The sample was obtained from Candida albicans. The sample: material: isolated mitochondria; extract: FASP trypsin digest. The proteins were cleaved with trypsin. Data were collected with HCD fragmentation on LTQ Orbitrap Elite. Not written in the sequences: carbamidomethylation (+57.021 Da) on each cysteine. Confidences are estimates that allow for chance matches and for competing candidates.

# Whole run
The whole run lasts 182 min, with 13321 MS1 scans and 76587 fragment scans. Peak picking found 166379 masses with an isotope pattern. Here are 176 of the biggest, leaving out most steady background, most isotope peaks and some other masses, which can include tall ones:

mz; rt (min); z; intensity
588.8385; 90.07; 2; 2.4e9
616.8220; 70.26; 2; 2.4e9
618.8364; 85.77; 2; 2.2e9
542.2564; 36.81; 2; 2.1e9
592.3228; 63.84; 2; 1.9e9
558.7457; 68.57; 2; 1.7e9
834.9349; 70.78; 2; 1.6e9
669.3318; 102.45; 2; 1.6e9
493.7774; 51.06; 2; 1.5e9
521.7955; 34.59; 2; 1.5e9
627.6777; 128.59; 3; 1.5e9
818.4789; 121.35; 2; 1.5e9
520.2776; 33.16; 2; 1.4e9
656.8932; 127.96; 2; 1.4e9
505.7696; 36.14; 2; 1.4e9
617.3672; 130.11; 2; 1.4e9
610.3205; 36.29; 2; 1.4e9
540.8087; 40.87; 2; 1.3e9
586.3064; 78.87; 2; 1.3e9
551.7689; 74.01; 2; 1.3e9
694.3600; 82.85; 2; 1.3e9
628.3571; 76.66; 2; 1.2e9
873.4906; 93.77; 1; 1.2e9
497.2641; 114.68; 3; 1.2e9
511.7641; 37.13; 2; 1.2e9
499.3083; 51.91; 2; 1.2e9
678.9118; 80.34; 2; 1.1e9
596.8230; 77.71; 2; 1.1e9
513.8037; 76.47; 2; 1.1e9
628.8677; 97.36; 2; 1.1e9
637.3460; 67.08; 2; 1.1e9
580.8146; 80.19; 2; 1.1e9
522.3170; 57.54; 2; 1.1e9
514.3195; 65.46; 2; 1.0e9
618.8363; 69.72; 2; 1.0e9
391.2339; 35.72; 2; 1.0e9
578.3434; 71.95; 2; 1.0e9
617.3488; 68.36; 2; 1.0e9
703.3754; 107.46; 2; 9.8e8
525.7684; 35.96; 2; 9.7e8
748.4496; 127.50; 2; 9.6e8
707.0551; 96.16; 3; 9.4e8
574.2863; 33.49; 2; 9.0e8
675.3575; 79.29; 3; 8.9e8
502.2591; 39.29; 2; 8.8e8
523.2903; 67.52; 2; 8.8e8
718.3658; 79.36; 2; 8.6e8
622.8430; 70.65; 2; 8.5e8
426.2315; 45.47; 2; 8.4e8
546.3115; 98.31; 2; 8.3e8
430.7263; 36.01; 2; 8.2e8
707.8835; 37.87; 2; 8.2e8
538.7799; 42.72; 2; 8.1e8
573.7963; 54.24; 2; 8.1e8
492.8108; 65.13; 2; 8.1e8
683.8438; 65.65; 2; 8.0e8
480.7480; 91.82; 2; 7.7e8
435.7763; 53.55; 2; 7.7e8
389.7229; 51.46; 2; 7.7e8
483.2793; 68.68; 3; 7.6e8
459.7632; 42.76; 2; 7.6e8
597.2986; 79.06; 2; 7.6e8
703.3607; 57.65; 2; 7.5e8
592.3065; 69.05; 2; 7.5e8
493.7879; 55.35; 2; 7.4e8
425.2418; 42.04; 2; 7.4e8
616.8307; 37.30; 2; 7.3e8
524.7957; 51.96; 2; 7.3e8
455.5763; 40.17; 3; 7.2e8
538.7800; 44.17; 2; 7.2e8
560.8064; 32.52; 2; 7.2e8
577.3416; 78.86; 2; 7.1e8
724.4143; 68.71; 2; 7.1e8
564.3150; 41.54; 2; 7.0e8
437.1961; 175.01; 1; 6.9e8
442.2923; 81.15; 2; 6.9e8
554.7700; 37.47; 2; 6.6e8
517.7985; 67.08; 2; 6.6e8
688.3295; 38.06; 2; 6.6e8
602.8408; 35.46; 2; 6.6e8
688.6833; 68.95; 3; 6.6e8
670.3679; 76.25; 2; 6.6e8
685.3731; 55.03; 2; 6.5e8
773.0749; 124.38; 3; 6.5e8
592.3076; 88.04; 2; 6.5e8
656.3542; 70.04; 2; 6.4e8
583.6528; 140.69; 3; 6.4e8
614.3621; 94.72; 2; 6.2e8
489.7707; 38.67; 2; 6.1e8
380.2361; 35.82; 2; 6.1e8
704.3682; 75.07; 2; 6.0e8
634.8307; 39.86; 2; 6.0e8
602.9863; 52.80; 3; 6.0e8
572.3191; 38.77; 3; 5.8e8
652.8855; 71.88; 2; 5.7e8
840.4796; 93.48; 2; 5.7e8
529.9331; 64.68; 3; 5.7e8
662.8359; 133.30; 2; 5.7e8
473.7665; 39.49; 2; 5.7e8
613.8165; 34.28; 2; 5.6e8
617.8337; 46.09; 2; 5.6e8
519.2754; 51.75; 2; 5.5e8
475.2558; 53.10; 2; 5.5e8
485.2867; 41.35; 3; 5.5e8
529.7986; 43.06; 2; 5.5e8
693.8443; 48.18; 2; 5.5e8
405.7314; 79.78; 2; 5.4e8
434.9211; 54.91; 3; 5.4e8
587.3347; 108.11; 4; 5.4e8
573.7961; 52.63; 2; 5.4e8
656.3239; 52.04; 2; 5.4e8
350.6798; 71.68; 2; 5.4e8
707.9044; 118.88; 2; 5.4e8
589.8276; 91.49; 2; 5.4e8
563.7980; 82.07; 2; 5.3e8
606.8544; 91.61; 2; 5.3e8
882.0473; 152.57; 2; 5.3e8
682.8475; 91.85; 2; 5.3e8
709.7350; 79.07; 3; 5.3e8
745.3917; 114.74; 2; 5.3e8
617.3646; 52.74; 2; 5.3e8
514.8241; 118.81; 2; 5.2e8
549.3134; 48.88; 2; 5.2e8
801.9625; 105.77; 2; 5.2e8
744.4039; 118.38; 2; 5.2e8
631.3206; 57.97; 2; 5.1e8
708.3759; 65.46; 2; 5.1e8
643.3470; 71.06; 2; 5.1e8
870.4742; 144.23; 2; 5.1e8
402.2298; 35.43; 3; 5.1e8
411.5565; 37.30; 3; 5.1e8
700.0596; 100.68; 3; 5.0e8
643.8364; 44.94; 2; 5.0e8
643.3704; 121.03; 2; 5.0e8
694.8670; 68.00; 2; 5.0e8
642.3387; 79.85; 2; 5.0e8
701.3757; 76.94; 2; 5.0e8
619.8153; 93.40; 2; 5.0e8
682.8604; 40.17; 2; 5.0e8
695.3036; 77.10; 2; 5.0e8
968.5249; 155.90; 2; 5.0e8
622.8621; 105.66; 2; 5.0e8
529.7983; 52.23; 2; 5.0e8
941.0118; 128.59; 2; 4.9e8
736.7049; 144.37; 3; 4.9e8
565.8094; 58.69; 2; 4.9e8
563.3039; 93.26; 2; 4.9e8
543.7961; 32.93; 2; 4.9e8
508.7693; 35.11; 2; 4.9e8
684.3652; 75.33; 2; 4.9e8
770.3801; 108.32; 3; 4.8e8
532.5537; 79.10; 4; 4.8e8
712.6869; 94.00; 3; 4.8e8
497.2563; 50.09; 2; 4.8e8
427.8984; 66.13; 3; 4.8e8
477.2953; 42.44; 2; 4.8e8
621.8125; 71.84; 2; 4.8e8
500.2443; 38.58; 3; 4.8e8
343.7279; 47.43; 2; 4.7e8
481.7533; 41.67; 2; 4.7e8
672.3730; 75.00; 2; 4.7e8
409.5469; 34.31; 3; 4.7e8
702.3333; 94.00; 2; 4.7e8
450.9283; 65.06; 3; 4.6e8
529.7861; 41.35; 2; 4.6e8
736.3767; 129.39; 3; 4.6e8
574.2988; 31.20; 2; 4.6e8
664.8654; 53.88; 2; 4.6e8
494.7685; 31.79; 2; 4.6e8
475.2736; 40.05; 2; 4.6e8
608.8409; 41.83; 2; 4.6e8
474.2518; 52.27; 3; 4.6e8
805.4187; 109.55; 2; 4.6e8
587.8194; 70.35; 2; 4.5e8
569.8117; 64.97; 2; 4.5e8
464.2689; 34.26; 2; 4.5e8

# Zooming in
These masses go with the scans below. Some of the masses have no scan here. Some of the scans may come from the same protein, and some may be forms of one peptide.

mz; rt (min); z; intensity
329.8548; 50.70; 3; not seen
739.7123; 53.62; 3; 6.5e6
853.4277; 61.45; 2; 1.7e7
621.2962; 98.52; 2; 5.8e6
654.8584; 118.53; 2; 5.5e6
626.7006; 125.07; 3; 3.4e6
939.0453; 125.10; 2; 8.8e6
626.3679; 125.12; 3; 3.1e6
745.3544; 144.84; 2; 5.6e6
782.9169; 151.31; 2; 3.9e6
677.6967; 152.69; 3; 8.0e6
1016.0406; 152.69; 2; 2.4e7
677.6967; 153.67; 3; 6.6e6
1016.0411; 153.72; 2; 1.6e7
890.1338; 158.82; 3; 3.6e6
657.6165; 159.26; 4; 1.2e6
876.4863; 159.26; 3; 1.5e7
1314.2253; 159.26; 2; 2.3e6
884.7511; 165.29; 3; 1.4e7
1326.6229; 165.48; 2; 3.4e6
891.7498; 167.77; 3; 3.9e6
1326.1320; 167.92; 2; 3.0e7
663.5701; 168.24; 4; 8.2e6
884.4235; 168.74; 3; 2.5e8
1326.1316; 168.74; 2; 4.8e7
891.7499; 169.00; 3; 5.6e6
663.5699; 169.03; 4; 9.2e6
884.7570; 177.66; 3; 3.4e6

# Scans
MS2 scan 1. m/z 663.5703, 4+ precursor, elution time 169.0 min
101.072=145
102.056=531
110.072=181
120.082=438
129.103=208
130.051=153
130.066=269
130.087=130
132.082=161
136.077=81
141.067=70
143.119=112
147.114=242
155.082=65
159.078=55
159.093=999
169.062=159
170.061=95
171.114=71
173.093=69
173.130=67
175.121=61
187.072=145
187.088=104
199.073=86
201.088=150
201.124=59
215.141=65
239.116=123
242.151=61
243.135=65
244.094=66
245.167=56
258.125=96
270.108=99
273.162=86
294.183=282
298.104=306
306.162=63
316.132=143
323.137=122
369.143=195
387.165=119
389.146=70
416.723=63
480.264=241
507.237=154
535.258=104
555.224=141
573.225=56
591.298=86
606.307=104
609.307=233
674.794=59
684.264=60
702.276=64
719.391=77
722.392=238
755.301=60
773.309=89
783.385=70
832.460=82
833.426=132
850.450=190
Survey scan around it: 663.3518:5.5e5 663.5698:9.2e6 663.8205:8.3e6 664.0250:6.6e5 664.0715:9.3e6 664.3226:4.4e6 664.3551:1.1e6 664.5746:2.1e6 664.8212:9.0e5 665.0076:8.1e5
Fragment assignments: y1 147.114, y2 294.183, y3 480.264, y4 609.307, y5 722.392, y6 850.450, y12²⁺ 783.385, b2 187.072, b6 702.276, b7 773.309, y1-H2O 129.103, y1-NH3 130.087, y4-H2O 591.298, y6-NH3 833.426, y6-H2O²⁺ 416.723, b2-H2O 169.062, b3-H2O 298.104, b4-H2O 369.143, b5-H2O 555.224, b6-H2O 684.264, b7-H2O 755.301, a1 102.056, a2 159.078, internal AV-CO 143.119, internal AV 171.114, internal EA-CO 173.093, internal EA 201.088, internal LT 215.141, internal TH 239.116, internal QL 242.151, internal LE 243.135, internal AW 258.125, internal WE 316.132, imm Q 101.072, imm H 110.072, imm F 120.082, imm W 159.093
Putative IDs:
1. EGEAWEAVLTHTFNSEQLEWFK (prob. 99%)
Protein: Aconitate hydratase, mitochondrial (ACO1, P82611)

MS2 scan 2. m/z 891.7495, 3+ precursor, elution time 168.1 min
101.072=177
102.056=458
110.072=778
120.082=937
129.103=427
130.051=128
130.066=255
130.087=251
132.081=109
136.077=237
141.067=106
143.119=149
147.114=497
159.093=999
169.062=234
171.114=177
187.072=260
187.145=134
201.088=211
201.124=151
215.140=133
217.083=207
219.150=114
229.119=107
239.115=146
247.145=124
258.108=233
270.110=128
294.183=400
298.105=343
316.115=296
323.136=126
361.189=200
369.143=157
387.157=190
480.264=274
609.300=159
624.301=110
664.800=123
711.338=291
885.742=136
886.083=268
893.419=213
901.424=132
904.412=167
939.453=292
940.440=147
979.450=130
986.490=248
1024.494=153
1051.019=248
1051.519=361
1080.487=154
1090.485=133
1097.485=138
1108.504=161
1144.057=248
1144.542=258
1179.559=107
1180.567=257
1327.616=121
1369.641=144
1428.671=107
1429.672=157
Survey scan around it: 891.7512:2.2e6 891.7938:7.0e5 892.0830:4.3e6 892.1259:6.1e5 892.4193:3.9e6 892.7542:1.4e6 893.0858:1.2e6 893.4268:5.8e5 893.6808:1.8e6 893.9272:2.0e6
Fragment assignments: no ion series assigned
Putative IDs: none found

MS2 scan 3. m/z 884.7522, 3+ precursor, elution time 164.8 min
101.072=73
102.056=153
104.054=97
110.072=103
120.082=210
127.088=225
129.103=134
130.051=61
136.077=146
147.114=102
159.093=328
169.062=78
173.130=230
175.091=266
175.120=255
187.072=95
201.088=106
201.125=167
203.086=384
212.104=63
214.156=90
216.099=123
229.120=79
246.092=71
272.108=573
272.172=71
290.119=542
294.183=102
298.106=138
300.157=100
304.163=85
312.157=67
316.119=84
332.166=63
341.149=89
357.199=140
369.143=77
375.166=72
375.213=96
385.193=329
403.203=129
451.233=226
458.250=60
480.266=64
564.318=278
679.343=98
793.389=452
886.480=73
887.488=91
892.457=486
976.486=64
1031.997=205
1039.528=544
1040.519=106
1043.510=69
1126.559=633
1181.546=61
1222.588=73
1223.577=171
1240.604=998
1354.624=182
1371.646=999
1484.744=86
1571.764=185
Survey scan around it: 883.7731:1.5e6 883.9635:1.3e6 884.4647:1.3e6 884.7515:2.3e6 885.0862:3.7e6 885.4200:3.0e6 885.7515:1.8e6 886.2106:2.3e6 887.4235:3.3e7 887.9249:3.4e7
Against scan 1, this peptide measures about 0.98 Da heavier. The peaks in common include scan 1's b2, y1, y2 and y3.
Fragment assignments: y1 147.114, y2 294.183, y3 480.266, y9 1181.546, y17²⁺ 1040.519, b2 187.072, b3 316.119, b11 1223.577, y1-H2O 129.103, y17-NH3²⁺ 1031.997, b2-H2O 169.062, b3-H2O 298.106, b4-H2O 369.143, a1 102.056, imm Q 101.072, imm H 110.072, imm F 120.082, imm W 159.093
Putative IDs:
1. EGEAWEAVLTHTFN(deam)SEQLEWFK (prob. 60%)
2. EGEAWEAVLTHTFNSEQ(deam)LEWFK (prob. 20%)
Protein: Aconitate hydratase, mitochondrial (ACO1, P82611)

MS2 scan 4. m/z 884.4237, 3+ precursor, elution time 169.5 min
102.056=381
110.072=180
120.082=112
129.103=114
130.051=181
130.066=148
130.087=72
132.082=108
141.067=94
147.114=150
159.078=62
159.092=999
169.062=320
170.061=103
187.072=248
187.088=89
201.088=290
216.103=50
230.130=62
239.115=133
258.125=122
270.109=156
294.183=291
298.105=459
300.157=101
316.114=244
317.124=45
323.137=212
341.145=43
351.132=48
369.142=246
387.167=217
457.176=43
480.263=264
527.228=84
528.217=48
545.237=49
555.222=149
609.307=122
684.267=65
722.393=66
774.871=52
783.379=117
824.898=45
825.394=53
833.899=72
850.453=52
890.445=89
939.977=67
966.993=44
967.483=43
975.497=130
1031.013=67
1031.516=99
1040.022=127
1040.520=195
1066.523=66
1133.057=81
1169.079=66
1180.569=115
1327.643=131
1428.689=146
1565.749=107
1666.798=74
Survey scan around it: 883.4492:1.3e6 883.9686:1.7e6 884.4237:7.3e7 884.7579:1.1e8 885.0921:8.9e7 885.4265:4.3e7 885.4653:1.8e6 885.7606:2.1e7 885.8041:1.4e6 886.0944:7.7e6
Same neutral mass as scan 1, at another charge and at about the same time. The peaks in common include scan 1's b2, y1, y2, y3, y4, y5, y6 and y12²⁺.
Fragment assignments: y1 147.114, y2 294.183, y3 480.263, y4 609.307, y5 722.393, y6 850.453, y8 1066.523, y9 1180.569, y10 1327.643, y11 1428.689, y12 1565.749, y12²⁺ 783.379, y13 1666.798, y13²⁺ 833.899, y14²⁺ 890.445, y15²⁺ 939.977, y16²⁺ 975.497, y17²⁺ 1040.022, y18²⁺ 1133.057, b2 187.072, b3 316.114, y1-H2O 129.103, y1-NH3 130.087, y12-NH3²⁺ 774.871, y13-H2O²⁺ 824.898, y13-NH3²⁺ 825.394, y17-H2O²⁺ 1031.013, b2-H2O 169.062, b3-H2O 298.105, b4-H2O 369.142, b5-H2O 555.222, b6-H2O 684.267, a1 102.056, a2 159.078, internal EA 201.088, internal AW-CO 230.130, internal TH 239.115, internal AW 258.125, internal EAV 300.157, internal EAW 387.167, imm H 110.072, imm F 120.082, imm W 159.092, y17-H2O²⁺ 13C 1031.516, y17²⁺ 13C 1040.520
Putative IDs:
1. EGEAWEAVLTHTFNSEQLEWFK (prob. 99%)
Protein: Aconitate hydratase, mitochondrial (ACO1, P82611)

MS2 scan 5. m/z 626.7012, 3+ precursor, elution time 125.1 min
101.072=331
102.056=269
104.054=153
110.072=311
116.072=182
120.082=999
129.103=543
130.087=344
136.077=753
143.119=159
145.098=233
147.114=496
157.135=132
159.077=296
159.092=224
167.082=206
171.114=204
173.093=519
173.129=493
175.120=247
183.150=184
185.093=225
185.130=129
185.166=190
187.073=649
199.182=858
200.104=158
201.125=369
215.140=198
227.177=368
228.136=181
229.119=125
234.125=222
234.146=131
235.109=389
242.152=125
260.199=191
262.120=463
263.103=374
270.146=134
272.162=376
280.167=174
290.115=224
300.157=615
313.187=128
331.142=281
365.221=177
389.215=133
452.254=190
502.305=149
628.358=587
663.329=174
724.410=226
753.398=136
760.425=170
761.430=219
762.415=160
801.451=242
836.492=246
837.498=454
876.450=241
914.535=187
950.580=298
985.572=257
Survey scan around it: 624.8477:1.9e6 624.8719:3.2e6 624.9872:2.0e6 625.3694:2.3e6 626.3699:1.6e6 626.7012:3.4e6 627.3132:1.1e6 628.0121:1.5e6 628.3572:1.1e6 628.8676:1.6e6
Fragment assignments: y1 147.114, y2 234.146, y6 663.329, y8 876.450, b2 227.177, y1-H2O 129.103, y1-NH3 130.087, a2 199.182
Putative IDs:
1. IIPSIPGPLINVNDSISK with an M+1 precursor (prob. 85%)
Protein: Phosphatidylinositol-3-phosphate-binding protein (BEM1, A0A1D8PLB6)

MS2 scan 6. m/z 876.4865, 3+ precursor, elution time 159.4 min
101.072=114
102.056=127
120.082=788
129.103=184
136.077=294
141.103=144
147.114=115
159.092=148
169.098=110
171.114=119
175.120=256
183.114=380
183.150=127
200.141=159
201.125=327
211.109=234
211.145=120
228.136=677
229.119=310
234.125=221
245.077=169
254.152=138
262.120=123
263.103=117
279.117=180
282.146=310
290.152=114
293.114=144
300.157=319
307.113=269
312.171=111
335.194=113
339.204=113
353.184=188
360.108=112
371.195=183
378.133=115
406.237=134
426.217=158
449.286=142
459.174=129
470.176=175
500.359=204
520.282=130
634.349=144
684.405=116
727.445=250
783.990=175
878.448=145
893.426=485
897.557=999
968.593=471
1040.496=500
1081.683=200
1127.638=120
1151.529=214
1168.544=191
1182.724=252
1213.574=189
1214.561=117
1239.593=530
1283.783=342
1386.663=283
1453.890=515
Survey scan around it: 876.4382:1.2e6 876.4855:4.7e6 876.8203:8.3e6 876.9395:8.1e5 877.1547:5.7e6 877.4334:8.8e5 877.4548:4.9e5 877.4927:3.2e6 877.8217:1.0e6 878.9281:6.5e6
Fragment assignments: y1 175.120, y4 500.359, y8 897.557, y8²⁺ 449.286, y9 968.593, y10 1081.683, y11 1182.724, y12 1283.783, y14 1453.890, y14²⁺ 727.445, y15²⁺ 783.990, b2 228.136, b2-NH3 211.109, b11-H2O 1213.574, b11-NH3 1214.561, a2 200.141, internal LAPG 339.204, internal DDE 360.108, internal FDD 378.133, internal DDEV 459.174, imm E 102.056, imm F 120.082
Putative IDs:
1. INFDDEVDLIGLTTLAPGKDVILR (prob. 90%)
Protein: Aconitate hydratase, mitochondrial (ACO1, P82611)

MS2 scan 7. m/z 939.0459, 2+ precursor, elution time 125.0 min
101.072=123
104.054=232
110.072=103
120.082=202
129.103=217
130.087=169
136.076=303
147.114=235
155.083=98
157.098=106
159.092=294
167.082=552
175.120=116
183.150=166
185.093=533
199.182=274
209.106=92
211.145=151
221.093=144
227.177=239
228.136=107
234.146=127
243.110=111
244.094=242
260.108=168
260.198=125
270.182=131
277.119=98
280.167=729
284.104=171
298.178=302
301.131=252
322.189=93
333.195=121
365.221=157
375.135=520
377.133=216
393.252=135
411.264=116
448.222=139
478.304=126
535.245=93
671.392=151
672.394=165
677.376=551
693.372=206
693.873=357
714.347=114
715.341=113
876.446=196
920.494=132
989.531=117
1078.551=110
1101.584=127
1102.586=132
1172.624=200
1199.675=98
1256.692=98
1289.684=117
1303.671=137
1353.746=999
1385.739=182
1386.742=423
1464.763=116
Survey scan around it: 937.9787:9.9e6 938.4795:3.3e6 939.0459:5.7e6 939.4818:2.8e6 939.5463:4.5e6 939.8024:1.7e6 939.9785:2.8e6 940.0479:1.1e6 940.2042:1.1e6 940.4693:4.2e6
Fragment assignments: y1 147.114, y2 234.146, y8 876.446, y9 989.531, y11 1199.675, y12 1256.692, y13 1353.746, y13²⁺ 677.376, b2 227.177, b4 411.264, y1-H2O 129.103, y1-NH3 130.087, b4-H2O 393.252, a2 199.182, internal IPS-H2O 280.167, internal IPS 298.178, internal IPGP 365.221, internal PGPLI 478.304
Putative IDs:
1. IIPSIPGPLINVNDSISK (prob. 99%)
Protein: Phosphatidylinositol-3-phosphate-binding protein (BEM1, A0A1D8PLB6)
Probably mixed in: YGLNQMAEEQENLVLK, charge 2, m/z 939.97; its peaks: b2 221.093, y2 260.198, b4 448.222, y9 1101.584, y10 1172.624, y11 1303.671

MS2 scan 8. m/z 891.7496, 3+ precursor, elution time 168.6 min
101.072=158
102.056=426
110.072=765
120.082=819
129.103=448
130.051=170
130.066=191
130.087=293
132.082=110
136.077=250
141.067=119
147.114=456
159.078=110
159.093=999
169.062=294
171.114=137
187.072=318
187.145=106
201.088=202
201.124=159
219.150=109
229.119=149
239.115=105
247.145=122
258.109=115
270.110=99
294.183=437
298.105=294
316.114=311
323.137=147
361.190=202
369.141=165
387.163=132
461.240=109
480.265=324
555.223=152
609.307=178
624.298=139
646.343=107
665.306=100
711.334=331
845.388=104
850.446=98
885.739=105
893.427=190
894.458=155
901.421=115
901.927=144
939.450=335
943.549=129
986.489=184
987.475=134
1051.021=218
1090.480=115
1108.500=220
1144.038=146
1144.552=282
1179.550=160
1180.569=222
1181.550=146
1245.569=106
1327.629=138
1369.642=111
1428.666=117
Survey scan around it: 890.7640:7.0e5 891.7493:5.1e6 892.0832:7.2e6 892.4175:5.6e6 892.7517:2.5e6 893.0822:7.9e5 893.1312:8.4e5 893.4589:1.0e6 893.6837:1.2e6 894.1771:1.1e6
Fragment assignments: no ion series assigned
Putative IDs: unknown

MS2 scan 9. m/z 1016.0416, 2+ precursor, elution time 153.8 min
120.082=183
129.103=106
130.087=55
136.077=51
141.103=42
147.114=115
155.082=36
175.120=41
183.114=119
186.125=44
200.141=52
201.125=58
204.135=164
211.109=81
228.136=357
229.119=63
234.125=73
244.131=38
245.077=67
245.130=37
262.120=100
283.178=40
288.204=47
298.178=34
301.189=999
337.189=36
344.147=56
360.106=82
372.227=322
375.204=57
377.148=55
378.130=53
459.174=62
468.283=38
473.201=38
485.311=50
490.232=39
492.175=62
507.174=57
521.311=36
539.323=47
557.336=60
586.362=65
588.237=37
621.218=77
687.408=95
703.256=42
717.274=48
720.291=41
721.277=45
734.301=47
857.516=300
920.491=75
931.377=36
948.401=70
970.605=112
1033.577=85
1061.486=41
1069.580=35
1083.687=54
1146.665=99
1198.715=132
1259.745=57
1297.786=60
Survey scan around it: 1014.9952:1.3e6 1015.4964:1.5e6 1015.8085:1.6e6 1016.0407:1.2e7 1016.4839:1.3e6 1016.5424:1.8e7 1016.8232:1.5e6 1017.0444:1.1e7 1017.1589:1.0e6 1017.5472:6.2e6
Relative to scan 6, this peptide measures about 596.37 Da lighter. Shared peaks include that scan's b2. Moved by the same mass: scan 6's y8 to 301.189 (y3 here), y9 to 372.227 (y4 here), y10 to 485.311 (y5 here), y11 to 586.362 (y6 here), y12 to 687.408 (y7 here).
Fragment assignments: y1 147.114, y2 204.135, y3 301.189, y4 372.227, y5 485.311, y6 586.362, y7 687.408, y9 857.516, y10 970.605, y11 1083.687, y12 1198.715, y13 1297.786, b2 228.136, b3 375.204, b4 490.232, b6 734.301, b8 948.401, b9 1061.486, y1-H2O 129.103, y1-NH3 130.087, y2-H2O 186.125, y3-H2O 283.178, y5-NH3 468.283, b2-NH3 211.109, b4-NH3 473.201, b5-NH3 588.237, b6-NH3 717.274, b8-NH3 931.377, a2 200.141, internal PG 155.082, internal EV-CO 201.125, internal EV 229.119, internal NF-CO 234.125, internal DE 245.077, internal NF 262.120, internal DEV 344.147, internal DDE 360.106, internal NFD 377.148, internal FDD 378.130, internal DDEV 459.174, internal NFDD 492.175, internal FDDE 507.174, imm F 120.082
Putative IDs:
1. INFDDEVDLIGLTTLAPGK (prob. 99%)
Protein: Aconitate hydratase, mitochondrial (ACO1, P82611)

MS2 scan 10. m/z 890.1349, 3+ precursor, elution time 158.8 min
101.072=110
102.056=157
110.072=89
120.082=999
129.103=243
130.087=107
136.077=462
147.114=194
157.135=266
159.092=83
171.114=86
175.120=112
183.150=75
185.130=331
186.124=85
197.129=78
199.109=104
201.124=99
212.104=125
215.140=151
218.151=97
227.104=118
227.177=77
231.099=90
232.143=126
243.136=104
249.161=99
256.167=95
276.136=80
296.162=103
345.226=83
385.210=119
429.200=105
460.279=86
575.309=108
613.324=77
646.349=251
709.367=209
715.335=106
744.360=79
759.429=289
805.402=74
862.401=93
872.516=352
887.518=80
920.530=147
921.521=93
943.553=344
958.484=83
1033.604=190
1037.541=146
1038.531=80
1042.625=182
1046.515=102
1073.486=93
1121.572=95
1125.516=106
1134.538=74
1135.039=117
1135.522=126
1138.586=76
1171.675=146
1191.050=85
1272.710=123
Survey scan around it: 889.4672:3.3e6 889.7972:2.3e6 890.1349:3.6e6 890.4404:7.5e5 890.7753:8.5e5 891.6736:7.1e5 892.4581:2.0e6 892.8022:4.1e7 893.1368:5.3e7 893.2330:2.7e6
Fragment assignments: y1 175.120, y2 232.143, y3 345.226, y6 709.367, y9 1037.541, y10 1138.586, b2 243.136, b4 385.210, y10-NH3 1121.572, b3-H2O 296.162, a1 102.056, a2 215.140, internal IAA 256.167, imm Q 101.072, imm Y 136.077
Putative IDs:
1. EIAALVGSLLSGDSSQTSQLSNYLGR with an M+2 precursor (prob. 90%)
Protein: Predicted GPI-anchored protein 45 (PGA45, Q5AA33)

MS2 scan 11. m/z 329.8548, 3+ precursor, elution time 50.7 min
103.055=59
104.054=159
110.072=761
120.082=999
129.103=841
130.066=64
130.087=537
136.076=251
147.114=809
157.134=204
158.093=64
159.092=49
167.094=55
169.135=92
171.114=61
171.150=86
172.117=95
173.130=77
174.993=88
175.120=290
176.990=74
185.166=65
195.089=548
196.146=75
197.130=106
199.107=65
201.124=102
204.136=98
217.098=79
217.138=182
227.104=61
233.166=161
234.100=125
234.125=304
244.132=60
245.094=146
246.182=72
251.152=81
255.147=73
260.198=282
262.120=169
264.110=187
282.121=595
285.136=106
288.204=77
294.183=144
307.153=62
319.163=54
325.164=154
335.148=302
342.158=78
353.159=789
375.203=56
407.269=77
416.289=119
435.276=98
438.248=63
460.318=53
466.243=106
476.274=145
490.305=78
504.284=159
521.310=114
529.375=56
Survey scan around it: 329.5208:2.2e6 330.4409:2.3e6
Fragment assignments: y1 147.114, y2 260.198, y3 407.269, y3²⁺ 204.136, y4 521.310, b2 195.089, b3 282.121, b4 353.159, b5 466.243, y1-H2O 129.103, y1-NH3 130.087, y4-NH3 504.284, b3-H2O 264.110, b4-H2O 335.148, a2 167.094, a4 325.164, a5 438.248, internal NF-CO 234.125, internal NF 262.120, internal LNF 375.203, imm H 110.072, imm F 120.082
Putative IDs:
1. HGSALNFIK with an M+1 precursor (prob. 99%)
Protein: Aconitate hydratase, mitochondrial (ACO1, P82611)

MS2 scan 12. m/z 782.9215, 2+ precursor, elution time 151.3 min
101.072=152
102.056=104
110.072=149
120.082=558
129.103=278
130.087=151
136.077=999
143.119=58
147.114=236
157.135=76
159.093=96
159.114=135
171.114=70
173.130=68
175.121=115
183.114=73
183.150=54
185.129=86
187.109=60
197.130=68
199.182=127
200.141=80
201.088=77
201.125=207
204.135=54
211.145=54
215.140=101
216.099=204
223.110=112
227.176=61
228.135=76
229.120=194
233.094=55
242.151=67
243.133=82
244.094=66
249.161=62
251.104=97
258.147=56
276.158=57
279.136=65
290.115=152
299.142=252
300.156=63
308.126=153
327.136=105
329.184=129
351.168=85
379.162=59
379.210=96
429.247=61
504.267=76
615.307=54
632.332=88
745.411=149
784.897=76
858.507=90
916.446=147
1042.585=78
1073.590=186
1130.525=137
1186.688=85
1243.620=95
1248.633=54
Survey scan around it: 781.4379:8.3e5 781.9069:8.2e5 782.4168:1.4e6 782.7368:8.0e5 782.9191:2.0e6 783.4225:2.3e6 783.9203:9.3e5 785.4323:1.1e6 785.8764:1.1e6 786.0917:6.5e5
Fragment assignments: y1 147.114, y2 276.158, y4 504.267, y5 632.332, y6 745.411, y7 858.507, y9 1073.590, y10 1186.688, b2 251.104, b3 308.126, b4 379.162, y1-H2O 129.103, y1-NH3 130.087, y2-H2O 258.147, y5-NH3 615.307, b2-H2O 233.094, b3-H2O 290.115, a2 223.110, a4 351.168, internal SGA 216.099, internal GAL 242.151, internal LSQ 329.184, imm Q 101.072, imm E 102.056, imm Y 136.077
Putative IDs:
1. YSGALSQILQDLEK (prob. 99%)
Protein: Predicted GPI-anchored protein 45 (PGA45, Q5AA33)

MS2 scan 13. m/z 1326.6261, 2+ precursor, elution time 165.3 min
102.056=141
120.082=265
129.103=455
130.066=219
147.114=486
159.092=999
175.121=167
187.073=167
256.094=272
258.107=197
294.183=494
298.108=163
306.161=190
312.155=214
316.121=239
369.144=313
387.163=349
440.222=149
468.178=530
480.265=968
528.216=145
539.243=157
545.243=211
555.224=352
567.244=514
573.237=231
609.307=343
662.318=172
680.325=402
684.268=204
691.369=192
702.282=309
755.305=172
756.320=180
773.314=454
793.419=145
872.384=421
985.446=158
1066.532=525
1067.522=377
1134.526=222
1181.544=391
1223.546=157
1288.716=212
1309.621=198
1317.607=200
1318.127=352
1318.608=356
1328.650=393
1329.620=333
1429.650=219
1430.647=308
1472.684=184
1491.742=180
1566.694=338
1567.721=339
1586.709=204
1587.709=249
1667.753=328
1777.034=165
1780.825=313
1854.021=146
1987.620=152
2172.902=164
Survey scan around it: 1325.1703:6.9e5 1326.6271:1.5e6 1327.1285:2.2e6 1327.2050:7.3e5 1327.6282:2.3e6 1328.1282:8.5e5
Compared with scan 1, this peptide measures about 0.99 Da heavier. The peaks in common include that scan's b2, b6, b7, y1, y2, y3 and y4.
Fragment assignments: y1 147.114, y2 294.183, y3 480.265, y4 609.307, y8 1066.532, y9 1181.544, y10 1328.650, y11 1429.650, y12 1566.694, y13 1667.753, y14 1780.825, b2 187.073, b3 316.121, b5 573.237, b6 702.282, b7 773.314, b8 872.384, b9 985.446, b11 1223.546, b14 1586.709, y1-H2O 129.103, b3-H2O 298.108, b4-H2O 369.144, b5-H2O 555.224, b6-H2O 684.268, b7-H2O 755.305, a1 102.056, a5 545.243, precursor-H2O²⁺ 1317.607, precursor-NH3²⁺ 1318.127, imm F 120.082, imm W 159.092, y11 13C 1430.647, b14 13C 1587.709
Putative IDs:
1. EGEAWEAVLTHTFN(deam)SEQLEWFK (prob. 95%)
Protein: Aconitate hydratase, mitochondrial (ACO1, P82611)

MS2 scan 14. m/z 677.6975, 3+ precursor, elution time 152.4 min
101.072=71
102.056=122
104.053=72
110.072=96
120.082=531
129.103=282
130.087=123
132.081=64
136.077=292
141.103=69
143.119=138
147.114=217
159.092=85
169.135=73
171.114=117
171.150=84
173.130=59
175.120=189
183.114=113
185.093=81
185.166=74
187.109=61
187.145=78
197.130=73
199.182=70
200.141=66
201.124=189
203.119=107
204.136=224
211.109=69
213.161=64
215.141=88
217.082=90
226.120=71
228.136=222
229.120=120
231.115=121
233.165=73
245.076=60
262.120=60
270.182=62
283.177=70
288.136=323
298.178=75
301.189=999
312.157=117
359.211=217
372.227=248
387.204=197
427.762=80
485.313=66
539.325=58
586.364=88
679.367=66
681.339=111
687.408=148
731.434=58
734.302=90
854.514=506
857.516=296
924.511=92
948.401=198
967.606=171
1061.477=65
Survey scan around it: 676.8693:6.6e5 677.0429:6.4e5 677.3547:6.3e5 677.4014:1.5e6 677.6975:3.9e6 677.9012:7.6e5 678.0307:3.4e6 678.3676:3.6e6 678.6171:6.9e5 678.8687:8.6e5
Same neutral mass as scan 9, in a different charge state. Shared peaks include scan 9's y1, y2, y3, y4, y5, y6, y7 and y9.
Fragment assignments: y1 147.114, y2 204.136, y3 301.189, y4 372.227, y5 485.313, y6 586.364, y7 687.408, y9 857.516, b2 228.136, b6 734.302, b8 948.401, b9 1061.477, y1-H2O 129.103, y1-NH3 130.087, y2-NH3 187.109, y3-H2O 283.177, b2-NH3 211.109, a2 200.141, internal IG-CO 143.119, internal IG 171.114, internal LT-CO 187.145, internal LT-H2O 197.130, internal EV-CO 201.124, internal LT 215.141, internal APG 226.120, internal EV 229.120, internal NF 262.120, imm E 102.056, imm F 120.082
Putative IDs:
1. INFDDEVDLIGLTTLAPGK (prob. 99%)
Protein: Aconitate hydratase, mitochondrial (ACO1, P82611)

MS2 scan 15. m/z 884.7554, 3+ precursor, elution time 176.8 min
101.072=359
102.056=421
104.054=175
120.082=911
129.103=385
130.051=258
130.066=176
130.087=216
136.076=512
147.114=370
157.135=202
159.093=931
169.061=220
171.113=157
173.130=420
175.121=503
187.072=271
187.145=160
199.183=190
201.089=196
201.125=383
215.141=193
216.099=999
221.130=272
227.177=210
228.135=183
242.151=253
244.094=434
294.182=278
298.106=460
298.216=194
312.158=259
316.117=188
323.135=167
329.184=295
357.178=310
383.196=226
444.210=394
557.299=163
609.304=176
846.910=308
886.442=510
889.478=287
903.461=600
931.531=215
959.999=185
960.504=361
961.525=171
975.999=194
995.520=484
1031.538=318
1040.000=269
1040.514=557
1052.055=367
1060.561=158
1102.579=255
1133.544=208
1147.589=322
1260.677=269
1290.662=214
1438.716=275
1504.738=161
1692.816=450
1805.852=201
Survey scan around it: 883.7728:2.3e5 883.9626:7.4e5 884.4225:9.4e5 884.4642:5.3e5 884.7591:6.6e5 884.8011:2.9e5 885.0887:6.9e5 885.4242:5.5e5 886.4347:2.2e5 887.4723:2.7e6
Same neutral mass as scan 13, at another charge, but 12 min later. Recurring here: that scan's b2, b3, y1, y2 and y4.
Fragment assignments: y1 147.114, y2 294.182, y4 609.304, y16²⁺ 975.999, y17²⁺ 1040.514, y18²⁺ 1133.544, b2 187.072, b3 316.117, y1-H2O 129.103, y1-NH3 130.087, b2-H2O 169.061, b3-H2O 298.106, a1 102.056, imm Q 101.072, imm F 120.082, imm W 159.093
Putative IDs:
1. EGEAWEAVLTHTFN(deam)SEQLEWFK (prob. 55%)
2. EGEAWEAVLTHTFNSEQ(deam)LEWFK (prob. 20%)
Protein: Aconitate hydratase, mitochondrial (ACO1, P82611), if the peptide is right

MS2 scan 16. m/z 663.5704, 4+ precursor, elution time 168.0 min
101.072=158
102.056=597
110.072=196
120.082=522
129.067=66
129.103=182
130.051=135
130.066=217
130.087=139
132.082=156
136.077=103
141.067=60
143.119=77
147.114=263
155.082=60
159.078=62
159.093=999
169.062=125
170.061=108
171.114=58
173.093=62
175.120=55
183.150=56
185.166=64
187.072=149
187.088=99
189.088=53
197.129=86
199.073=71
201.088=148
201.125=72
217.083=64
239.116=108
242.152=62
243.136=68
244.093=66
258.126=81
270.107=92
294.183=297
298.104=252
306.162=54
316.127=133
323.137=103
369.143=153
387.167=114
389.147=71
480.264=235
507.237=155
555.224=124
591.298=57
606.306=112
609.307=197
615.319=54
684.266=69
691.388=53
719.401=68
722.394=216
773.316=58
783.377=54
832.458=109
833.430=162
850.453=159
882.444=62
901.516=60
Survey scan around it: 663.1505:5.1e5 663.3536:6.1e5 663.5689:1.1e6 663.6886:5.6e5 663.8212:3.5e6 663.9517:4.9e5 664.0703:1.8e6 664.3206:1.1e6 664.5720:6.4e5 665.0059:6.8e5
The same precursor as scan 1. Recurring here: scan 1's b7, y1, y2, y3, y4, y5, y6 and y12²⁺.
Fragment assignments: y1 147.114, y2 294.183, y3 480.264, y4 609.307, y5 722.394, y6 850.453, y12²⁺ 783.377, b2 187.072, b7 773.316, y1-H2O 129.103, y1-NH3 130.087, y4-H2O 591.298, y6-NH3 833.430, b2-H2O 169.062, b3-H2O 298.104, b4-H2O 369.143, b5-H2O 555.224, b6-H2O 684.266, a1 102.056, a2 159.078, internal AV-CO 143.119, internal AV 171.114, internal EA-CO 173.093, internal SE-CO 189.088, internal SE-H2O 199.073, internal EA 201.088, internal SE 217.083, internal TH 239.116, internal QL 242.152, internal LE 243.136, internal AW 258.126, internal EAW 387.167, imm Q 101.072, imm H 110.072, imm F 120.082, imm W 159.093
Putative IDs:
1. EGEAWEAVLTHTFNSEQLEWFK (prob. 90%)
Protein: Aconitate hydratase, mitochondrial (ACO1, P82611)

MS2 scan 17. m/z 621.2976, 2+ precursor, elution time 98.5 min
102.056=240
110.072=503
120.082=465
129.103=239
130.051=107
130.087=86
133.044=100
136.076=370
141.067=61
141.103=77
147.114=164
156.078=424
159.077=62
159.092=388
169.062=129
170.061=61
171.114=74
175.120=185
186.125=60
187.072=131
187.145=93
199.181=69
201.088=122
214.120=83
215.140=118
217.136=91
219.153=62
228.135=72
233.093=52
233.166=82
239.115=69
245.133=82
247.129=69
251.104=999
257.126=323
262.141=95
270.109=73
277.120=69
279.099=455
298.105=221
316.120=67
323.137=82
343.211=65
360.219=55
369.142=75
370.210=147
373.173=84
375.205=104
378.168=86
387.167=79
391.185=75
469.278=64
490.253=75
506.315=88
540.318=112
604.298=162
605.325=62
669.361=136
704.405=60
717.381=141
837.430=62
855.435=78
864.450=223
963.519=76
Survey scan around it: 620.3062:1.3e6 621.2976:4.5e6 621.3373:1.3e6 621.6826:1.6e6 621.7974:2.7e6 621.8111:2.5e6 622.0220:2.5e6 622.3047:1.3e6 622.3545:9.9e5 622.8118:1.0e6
Relative to scan 4, the neutral mass is about 1409.67 Da lighter. Shared peaks include scan 4's b2. Shifted by that mass: that scan's y12 to 156.078 (y1 here), y13 to 257.126 (y2 here).
Fragment assignments: y1 156.078, y2 257.126, y3 370.210, y4 469.278, y5 540.318, y6 669.361, y7 855.435, b2 187.072, y2-H2O 239.115, y7-H2O 837.430, b2-H2O 169.062, b3-H2O 298.105, b4-H2O 369.142, a1 102.056, a2 159.077, internal EAW 387.167, imm H 110.072, imm W 159.092
Putative IDs:
1. EGEAWEAVLTH (prob. 99%)
Protein: Aconitate hydratase, mitochondrial (ACO1, P82611)

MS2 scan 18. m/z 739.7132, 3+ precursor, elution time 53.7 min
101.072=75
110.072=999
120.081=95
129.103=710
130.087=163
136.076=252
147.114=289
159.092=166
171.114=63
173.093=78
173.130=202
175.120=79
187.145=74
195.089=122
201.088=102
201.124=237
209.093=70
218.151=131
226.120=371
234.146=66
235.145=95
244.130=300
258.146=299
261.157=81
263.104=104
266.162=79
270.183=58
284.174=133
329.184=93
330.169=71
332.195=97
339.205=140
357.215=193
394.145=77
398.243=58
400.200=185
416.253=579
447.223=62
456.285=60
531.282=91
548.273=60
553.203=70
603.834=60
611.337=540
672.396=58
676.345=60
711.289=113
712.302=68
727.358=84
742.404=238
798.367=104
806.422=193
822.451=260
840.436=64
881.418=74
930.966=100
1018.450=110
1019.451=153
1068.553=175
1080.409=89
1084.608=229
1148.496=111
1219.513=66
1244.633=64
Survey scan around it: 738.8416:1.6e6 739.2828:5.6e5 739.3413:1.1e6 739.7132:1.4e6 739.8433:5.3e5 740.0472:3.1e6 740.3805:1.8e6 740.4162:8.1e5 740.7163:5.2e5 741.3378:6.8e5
Fragment assignments: no ion series assigned
Putative IDs: no peptide assigned
Part of the spectrum fits: SGLAEGYSYTDANK, charge 2, m/z 738.34; its peaks: y1 147.114, b3 258.146, y2 261.157, b4 329.184, y3 332.195, y4 447.223, y7 798.367, y9 1018.450

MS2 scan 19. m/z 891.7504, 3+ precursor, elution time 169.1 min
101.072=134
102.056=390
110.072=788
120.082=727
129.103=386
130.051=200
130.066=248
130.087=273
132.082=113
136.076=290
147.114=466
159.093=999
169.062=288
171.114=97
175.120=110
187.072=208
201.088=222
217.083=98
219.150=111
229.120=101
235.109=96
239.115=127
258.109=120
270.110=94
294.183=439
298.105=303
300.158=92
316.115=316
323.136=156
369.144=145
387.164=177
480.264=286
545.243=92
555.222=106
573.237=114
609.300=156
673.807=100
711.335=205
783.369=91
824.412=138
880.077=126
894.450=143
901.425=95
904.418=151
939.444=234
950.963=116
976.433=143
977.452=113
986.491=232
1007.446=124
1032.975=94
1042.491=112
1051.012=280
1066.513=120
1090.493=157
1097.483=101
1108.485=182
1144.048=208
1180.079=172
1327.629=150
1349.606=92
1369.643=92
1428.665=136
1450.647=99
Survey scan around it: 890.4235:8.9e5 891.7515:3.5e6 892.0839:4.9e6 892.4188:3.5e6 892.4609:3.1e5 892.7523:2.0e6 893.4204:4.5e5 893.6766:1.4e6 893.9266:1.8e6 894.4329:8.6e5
Fragment assignments: no ion series assigned
Putative IDs: no confident match

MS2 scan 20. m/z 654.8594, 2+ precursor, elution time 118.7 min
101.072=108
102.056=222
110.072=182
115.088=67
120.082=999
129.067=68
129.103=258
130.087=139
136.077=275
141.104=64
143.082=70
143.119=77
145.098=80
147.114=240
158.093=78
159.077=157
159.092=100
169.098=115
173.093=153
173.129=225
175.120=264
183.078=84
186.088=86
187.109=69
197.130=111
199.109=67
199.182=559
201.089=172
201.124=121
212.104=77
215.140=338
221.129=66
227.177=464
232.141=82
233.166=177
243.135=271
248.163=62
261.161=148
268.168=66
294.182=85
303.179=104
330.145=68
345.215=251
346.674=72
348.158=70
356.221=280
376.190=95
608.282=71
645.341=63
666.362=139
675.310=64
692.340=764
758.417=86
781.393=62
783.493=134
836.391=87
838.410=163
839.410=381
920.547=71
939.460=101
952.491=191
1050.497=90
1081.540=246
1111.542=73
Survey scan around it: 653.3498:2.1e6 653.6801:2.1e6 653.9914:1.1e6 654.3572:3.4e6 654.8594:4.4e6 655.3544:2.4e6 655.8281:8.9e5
Fragment assignments: y1 175.120, y2 232.141, y3 303.179, y6 692.340, y6²⁺ 346.674, y7 839.410, y8 952.491, y9 1081.540, b2 227.177, b3 356.221, y1-NH3 158.093, y6-NH3 675.310, a2 199.182, internal AG-CO 101.072, internal AG 129.067, internal EA-CO 173.093, internal EA-H2O 183.078, internal EA 201.089, internal LE-CO 215.140, internal LF-CO 233.166, internal LE 243.135, internal LF 261.161, imm E 102.056, imm F 120.082, imm Y 136.077
Putative IDs:
1. LLELFPYEAGR with an M+1 precursor (prob. 99%)
Protein: Phosphatidylinositol-3-phosphate-binding protein (BEM1, A0A1D8PLB6)

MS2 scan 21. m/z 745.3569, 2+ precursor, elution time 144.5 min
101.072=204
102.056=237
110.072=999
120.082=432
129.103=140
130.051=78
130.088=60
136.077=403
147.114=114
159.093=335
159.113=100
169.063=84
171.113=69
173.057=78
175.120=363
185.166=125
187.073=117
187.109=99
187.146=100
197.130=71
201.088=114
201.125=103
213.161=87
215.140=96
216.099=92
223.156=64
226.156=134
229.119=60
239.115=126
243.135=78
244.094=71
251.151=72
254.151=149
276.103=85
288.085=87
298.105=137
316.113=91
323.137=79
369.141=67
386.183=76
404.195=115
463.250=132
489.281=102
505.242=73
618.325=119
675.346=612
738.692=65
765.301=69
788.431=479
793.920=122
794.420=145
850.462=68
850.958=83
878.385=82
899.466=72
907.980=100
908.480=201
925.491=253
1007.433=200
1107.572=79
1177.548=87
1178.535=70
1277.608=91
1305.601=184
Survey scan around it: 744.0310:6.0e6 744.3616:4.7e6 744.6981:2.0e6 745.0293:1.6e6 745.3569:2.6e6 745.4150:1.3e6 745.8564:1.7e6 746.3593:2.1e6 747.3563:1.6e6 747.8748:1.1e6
Relative to scan 17, this peptide measures about 248.12 Da heavier. Recurring here: scan 17's b2. Shifted by that mass: scan 17's y1 to 404.195 (y3 here), y2 to 505.242 (y4 here), y3 to 618.325 (y5 here), y5 to 788.431 (y7 here).
Fragment assignments: y3 404.195, y4 505.242, y5 618.325, y7 788.431, b2 187.073, b3 316.113, y3-H2O 386.183, y8-H2O 899.466, b2-H2O 169.063, b3-H2O 298.105, b4-H2O 369.141, a1 102.056, imm H 110.072, imm F 120.082, imm W 159.093
Putative IDs:
1. EGEAWEAVLTHTF (prob. 99%)
Protein: Aconitate hydratase, mitochondrial (ACO1, P82611)

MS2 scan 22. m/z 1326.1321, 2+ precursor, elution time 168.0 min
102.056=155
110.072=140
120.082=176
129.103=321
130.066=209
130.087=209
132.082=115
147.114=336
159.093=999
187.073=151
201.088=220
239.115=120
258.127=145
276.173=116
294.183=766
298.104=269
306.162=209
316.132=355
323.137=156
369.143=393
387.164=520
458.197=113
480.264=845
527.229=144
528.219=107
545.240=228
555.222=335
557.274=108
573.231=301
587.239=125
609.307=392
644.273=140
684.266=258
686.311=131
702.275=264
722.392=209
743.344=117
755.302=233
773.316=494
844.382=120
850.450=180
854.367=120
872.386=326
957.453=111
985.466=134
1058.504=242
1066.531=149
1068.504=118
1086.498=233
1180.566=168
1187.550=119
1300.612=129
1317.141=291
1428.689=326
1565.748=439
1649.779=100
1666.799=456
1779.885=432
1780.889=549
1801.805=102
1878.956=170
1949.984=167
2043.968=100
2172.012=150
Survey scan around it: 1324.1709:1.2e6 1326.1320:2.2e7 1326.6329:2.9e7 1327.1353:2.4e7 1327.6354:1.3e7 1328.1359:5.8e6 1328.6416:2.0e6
Same neutral mass as scan 4, at another charge, but 2 min earlier. The peaks in common include that scan's y4, y5, y6, y8, y9, y11, y12 and y13.
Fragment assignments: y1 147.114, y2 294.183, y3 480.264, y4 609.307, y5 722.392, y6 850.450, y8 1066.531, y9 1180.566, y11 1428.689, y12 1565.748, y13 1666.799, y14 1779.885, y15 1878.956, y16 1949.984, b2 187.073, b5 573.231, b6 702.275, b7 773.316, b8 872.386, b9 985.466, b16 1801.805, b19 2172.012, y1-H2O 129.103, y1-NH3 130.087, y2-H2O 276.173, y13-NH3 1649.779, b3-H2O 298.104, b4-H2O 369.143, b5-H2O 555.222, b6-H2O 684.266, b7-H2O 755.302, b8-H2O 854.367, b10-H2O 1068.504, a1 102.056, a5 545.240, precursor-H2O²⁺ 1317.141, internal EA 201.088, internal TH 239.115, internal AW 258.127, internal WE 316.132, internal QLEW 557.274, imm H 110.072, imm F 120.082, imm W 159.093, y14 13C 1780.889
Putative IDs:
1. EGEAWEAVLTHTFNSEQLEWFK (prob. 99%)
Protein: Aconitate hydratase, mitochondrial (ACO1, P82611)

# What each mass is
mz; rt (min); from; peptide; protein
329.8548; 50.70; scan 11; HGSALNFIK with an M+1 precursor; ACO1
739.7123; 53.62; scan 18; no label; -
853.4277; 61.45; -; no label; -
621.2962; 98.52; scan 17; EGEAWEAVLTH; ACO1
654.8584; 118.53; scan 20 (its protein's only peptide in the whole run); LLELFPYEAGR with an M+1 precursor; BEM1 (rests on one peptide)
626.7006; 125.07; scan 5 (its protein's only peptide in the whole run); IIPSIPGPLINVNDSISK with an M+1 precursor; BEM1 (rests on one peptide)
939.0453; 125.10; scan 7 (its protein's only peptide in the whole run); IIPSIPGPLINVNDSISK; BEM1 (rests on one peptide)
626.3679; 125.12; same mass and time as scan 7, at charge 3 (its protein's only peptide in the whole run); IIPSIPGPLINVNDSISK; BEM1 (rests on one peptide)
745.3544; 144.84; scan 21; EGEAWEAVLTHTF; ACO1
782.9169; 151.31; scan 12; YSGALSQILQDLEK; PGA45
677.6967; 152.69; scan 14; INFDDEVDLIGLTTLAPGK; ACO1
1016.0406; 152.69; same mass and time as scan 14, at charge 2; INFDDEVDLIGLTTLAPGK; ACO1
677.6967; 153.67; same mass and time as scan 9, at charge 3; INFDDEVDLIGLTTLAPGK; ACO1
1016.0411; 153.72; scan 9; INFDDEVDLIGLTTLAPGK; ACO1
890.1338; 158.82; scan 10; EIAALVGSLLSGDSSQTSQLSNYLGR with an M+2 precursor; PGA45
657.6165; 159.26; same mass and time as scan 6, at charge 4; INFDDEVDLIGLTTLAPGKDVILR; ACO1
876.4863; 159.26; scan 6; INFDDEVDLIGLTTLAPGKDVILR; ACO1
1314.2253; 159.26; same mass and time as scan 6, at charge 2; INFDDEVDLIGLTTLAPGKDVILR; ACO1
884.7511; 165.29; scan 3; EGEAWEAVLTHTFN(deam)SEQLEWFK (site uncertain); ACO1
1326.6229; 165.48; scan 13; EGEAWEAVLTHTFN(deam)SEQLEWFK; ACO1
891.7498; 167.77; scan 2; no label; -
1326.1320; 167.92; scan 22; EGEAWEAVLTHTFNSEQLEWFK; ACO1
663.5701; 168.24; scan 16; EGEAWEAVLTHTFNSEQLEWFK; ACO1
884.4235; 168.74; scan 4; EGEAWEAVLTHTFNSEQLEWFK; ACO1
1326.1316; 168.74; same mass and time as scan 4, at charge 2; EGEAWEAVLTHTFNSEQLEWFK; ACO1
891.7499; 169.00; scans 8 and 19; no label; -
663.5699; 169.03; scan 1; EGEAWEAVLTHTFNSEQLEWFK; ACO1
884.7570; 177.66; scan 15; EGEAWEAVLTHTFN(deam)SEQLEWFK (uncertain); ACO1, if the peptide is right

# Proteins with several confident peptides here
- Scans 1, 3, 4, 6, 9, 11, 13, 14, 16, 17, 21 and 22: 6 peptides of Aconitate hydratase, mitochondrial (ACO1, P82611). These scans cover residues 716-739 and 744-774 of its 777 residues. Scan 15 may belong here too.
- Scans 5, 7 and 20: 2 peptides of Phosphatidylinositol-3-phosphate-binding protein (BEM1, A0A1D8PLB6). These scans cover residues 339-349 and 356-373 of its 632 residues.
- Scans 10 and 12: 2 peptides of Predicted GPI-anchored protein 45 (PGA45, Q5AA33). These scans cover residues 326-365 of its 463 residues.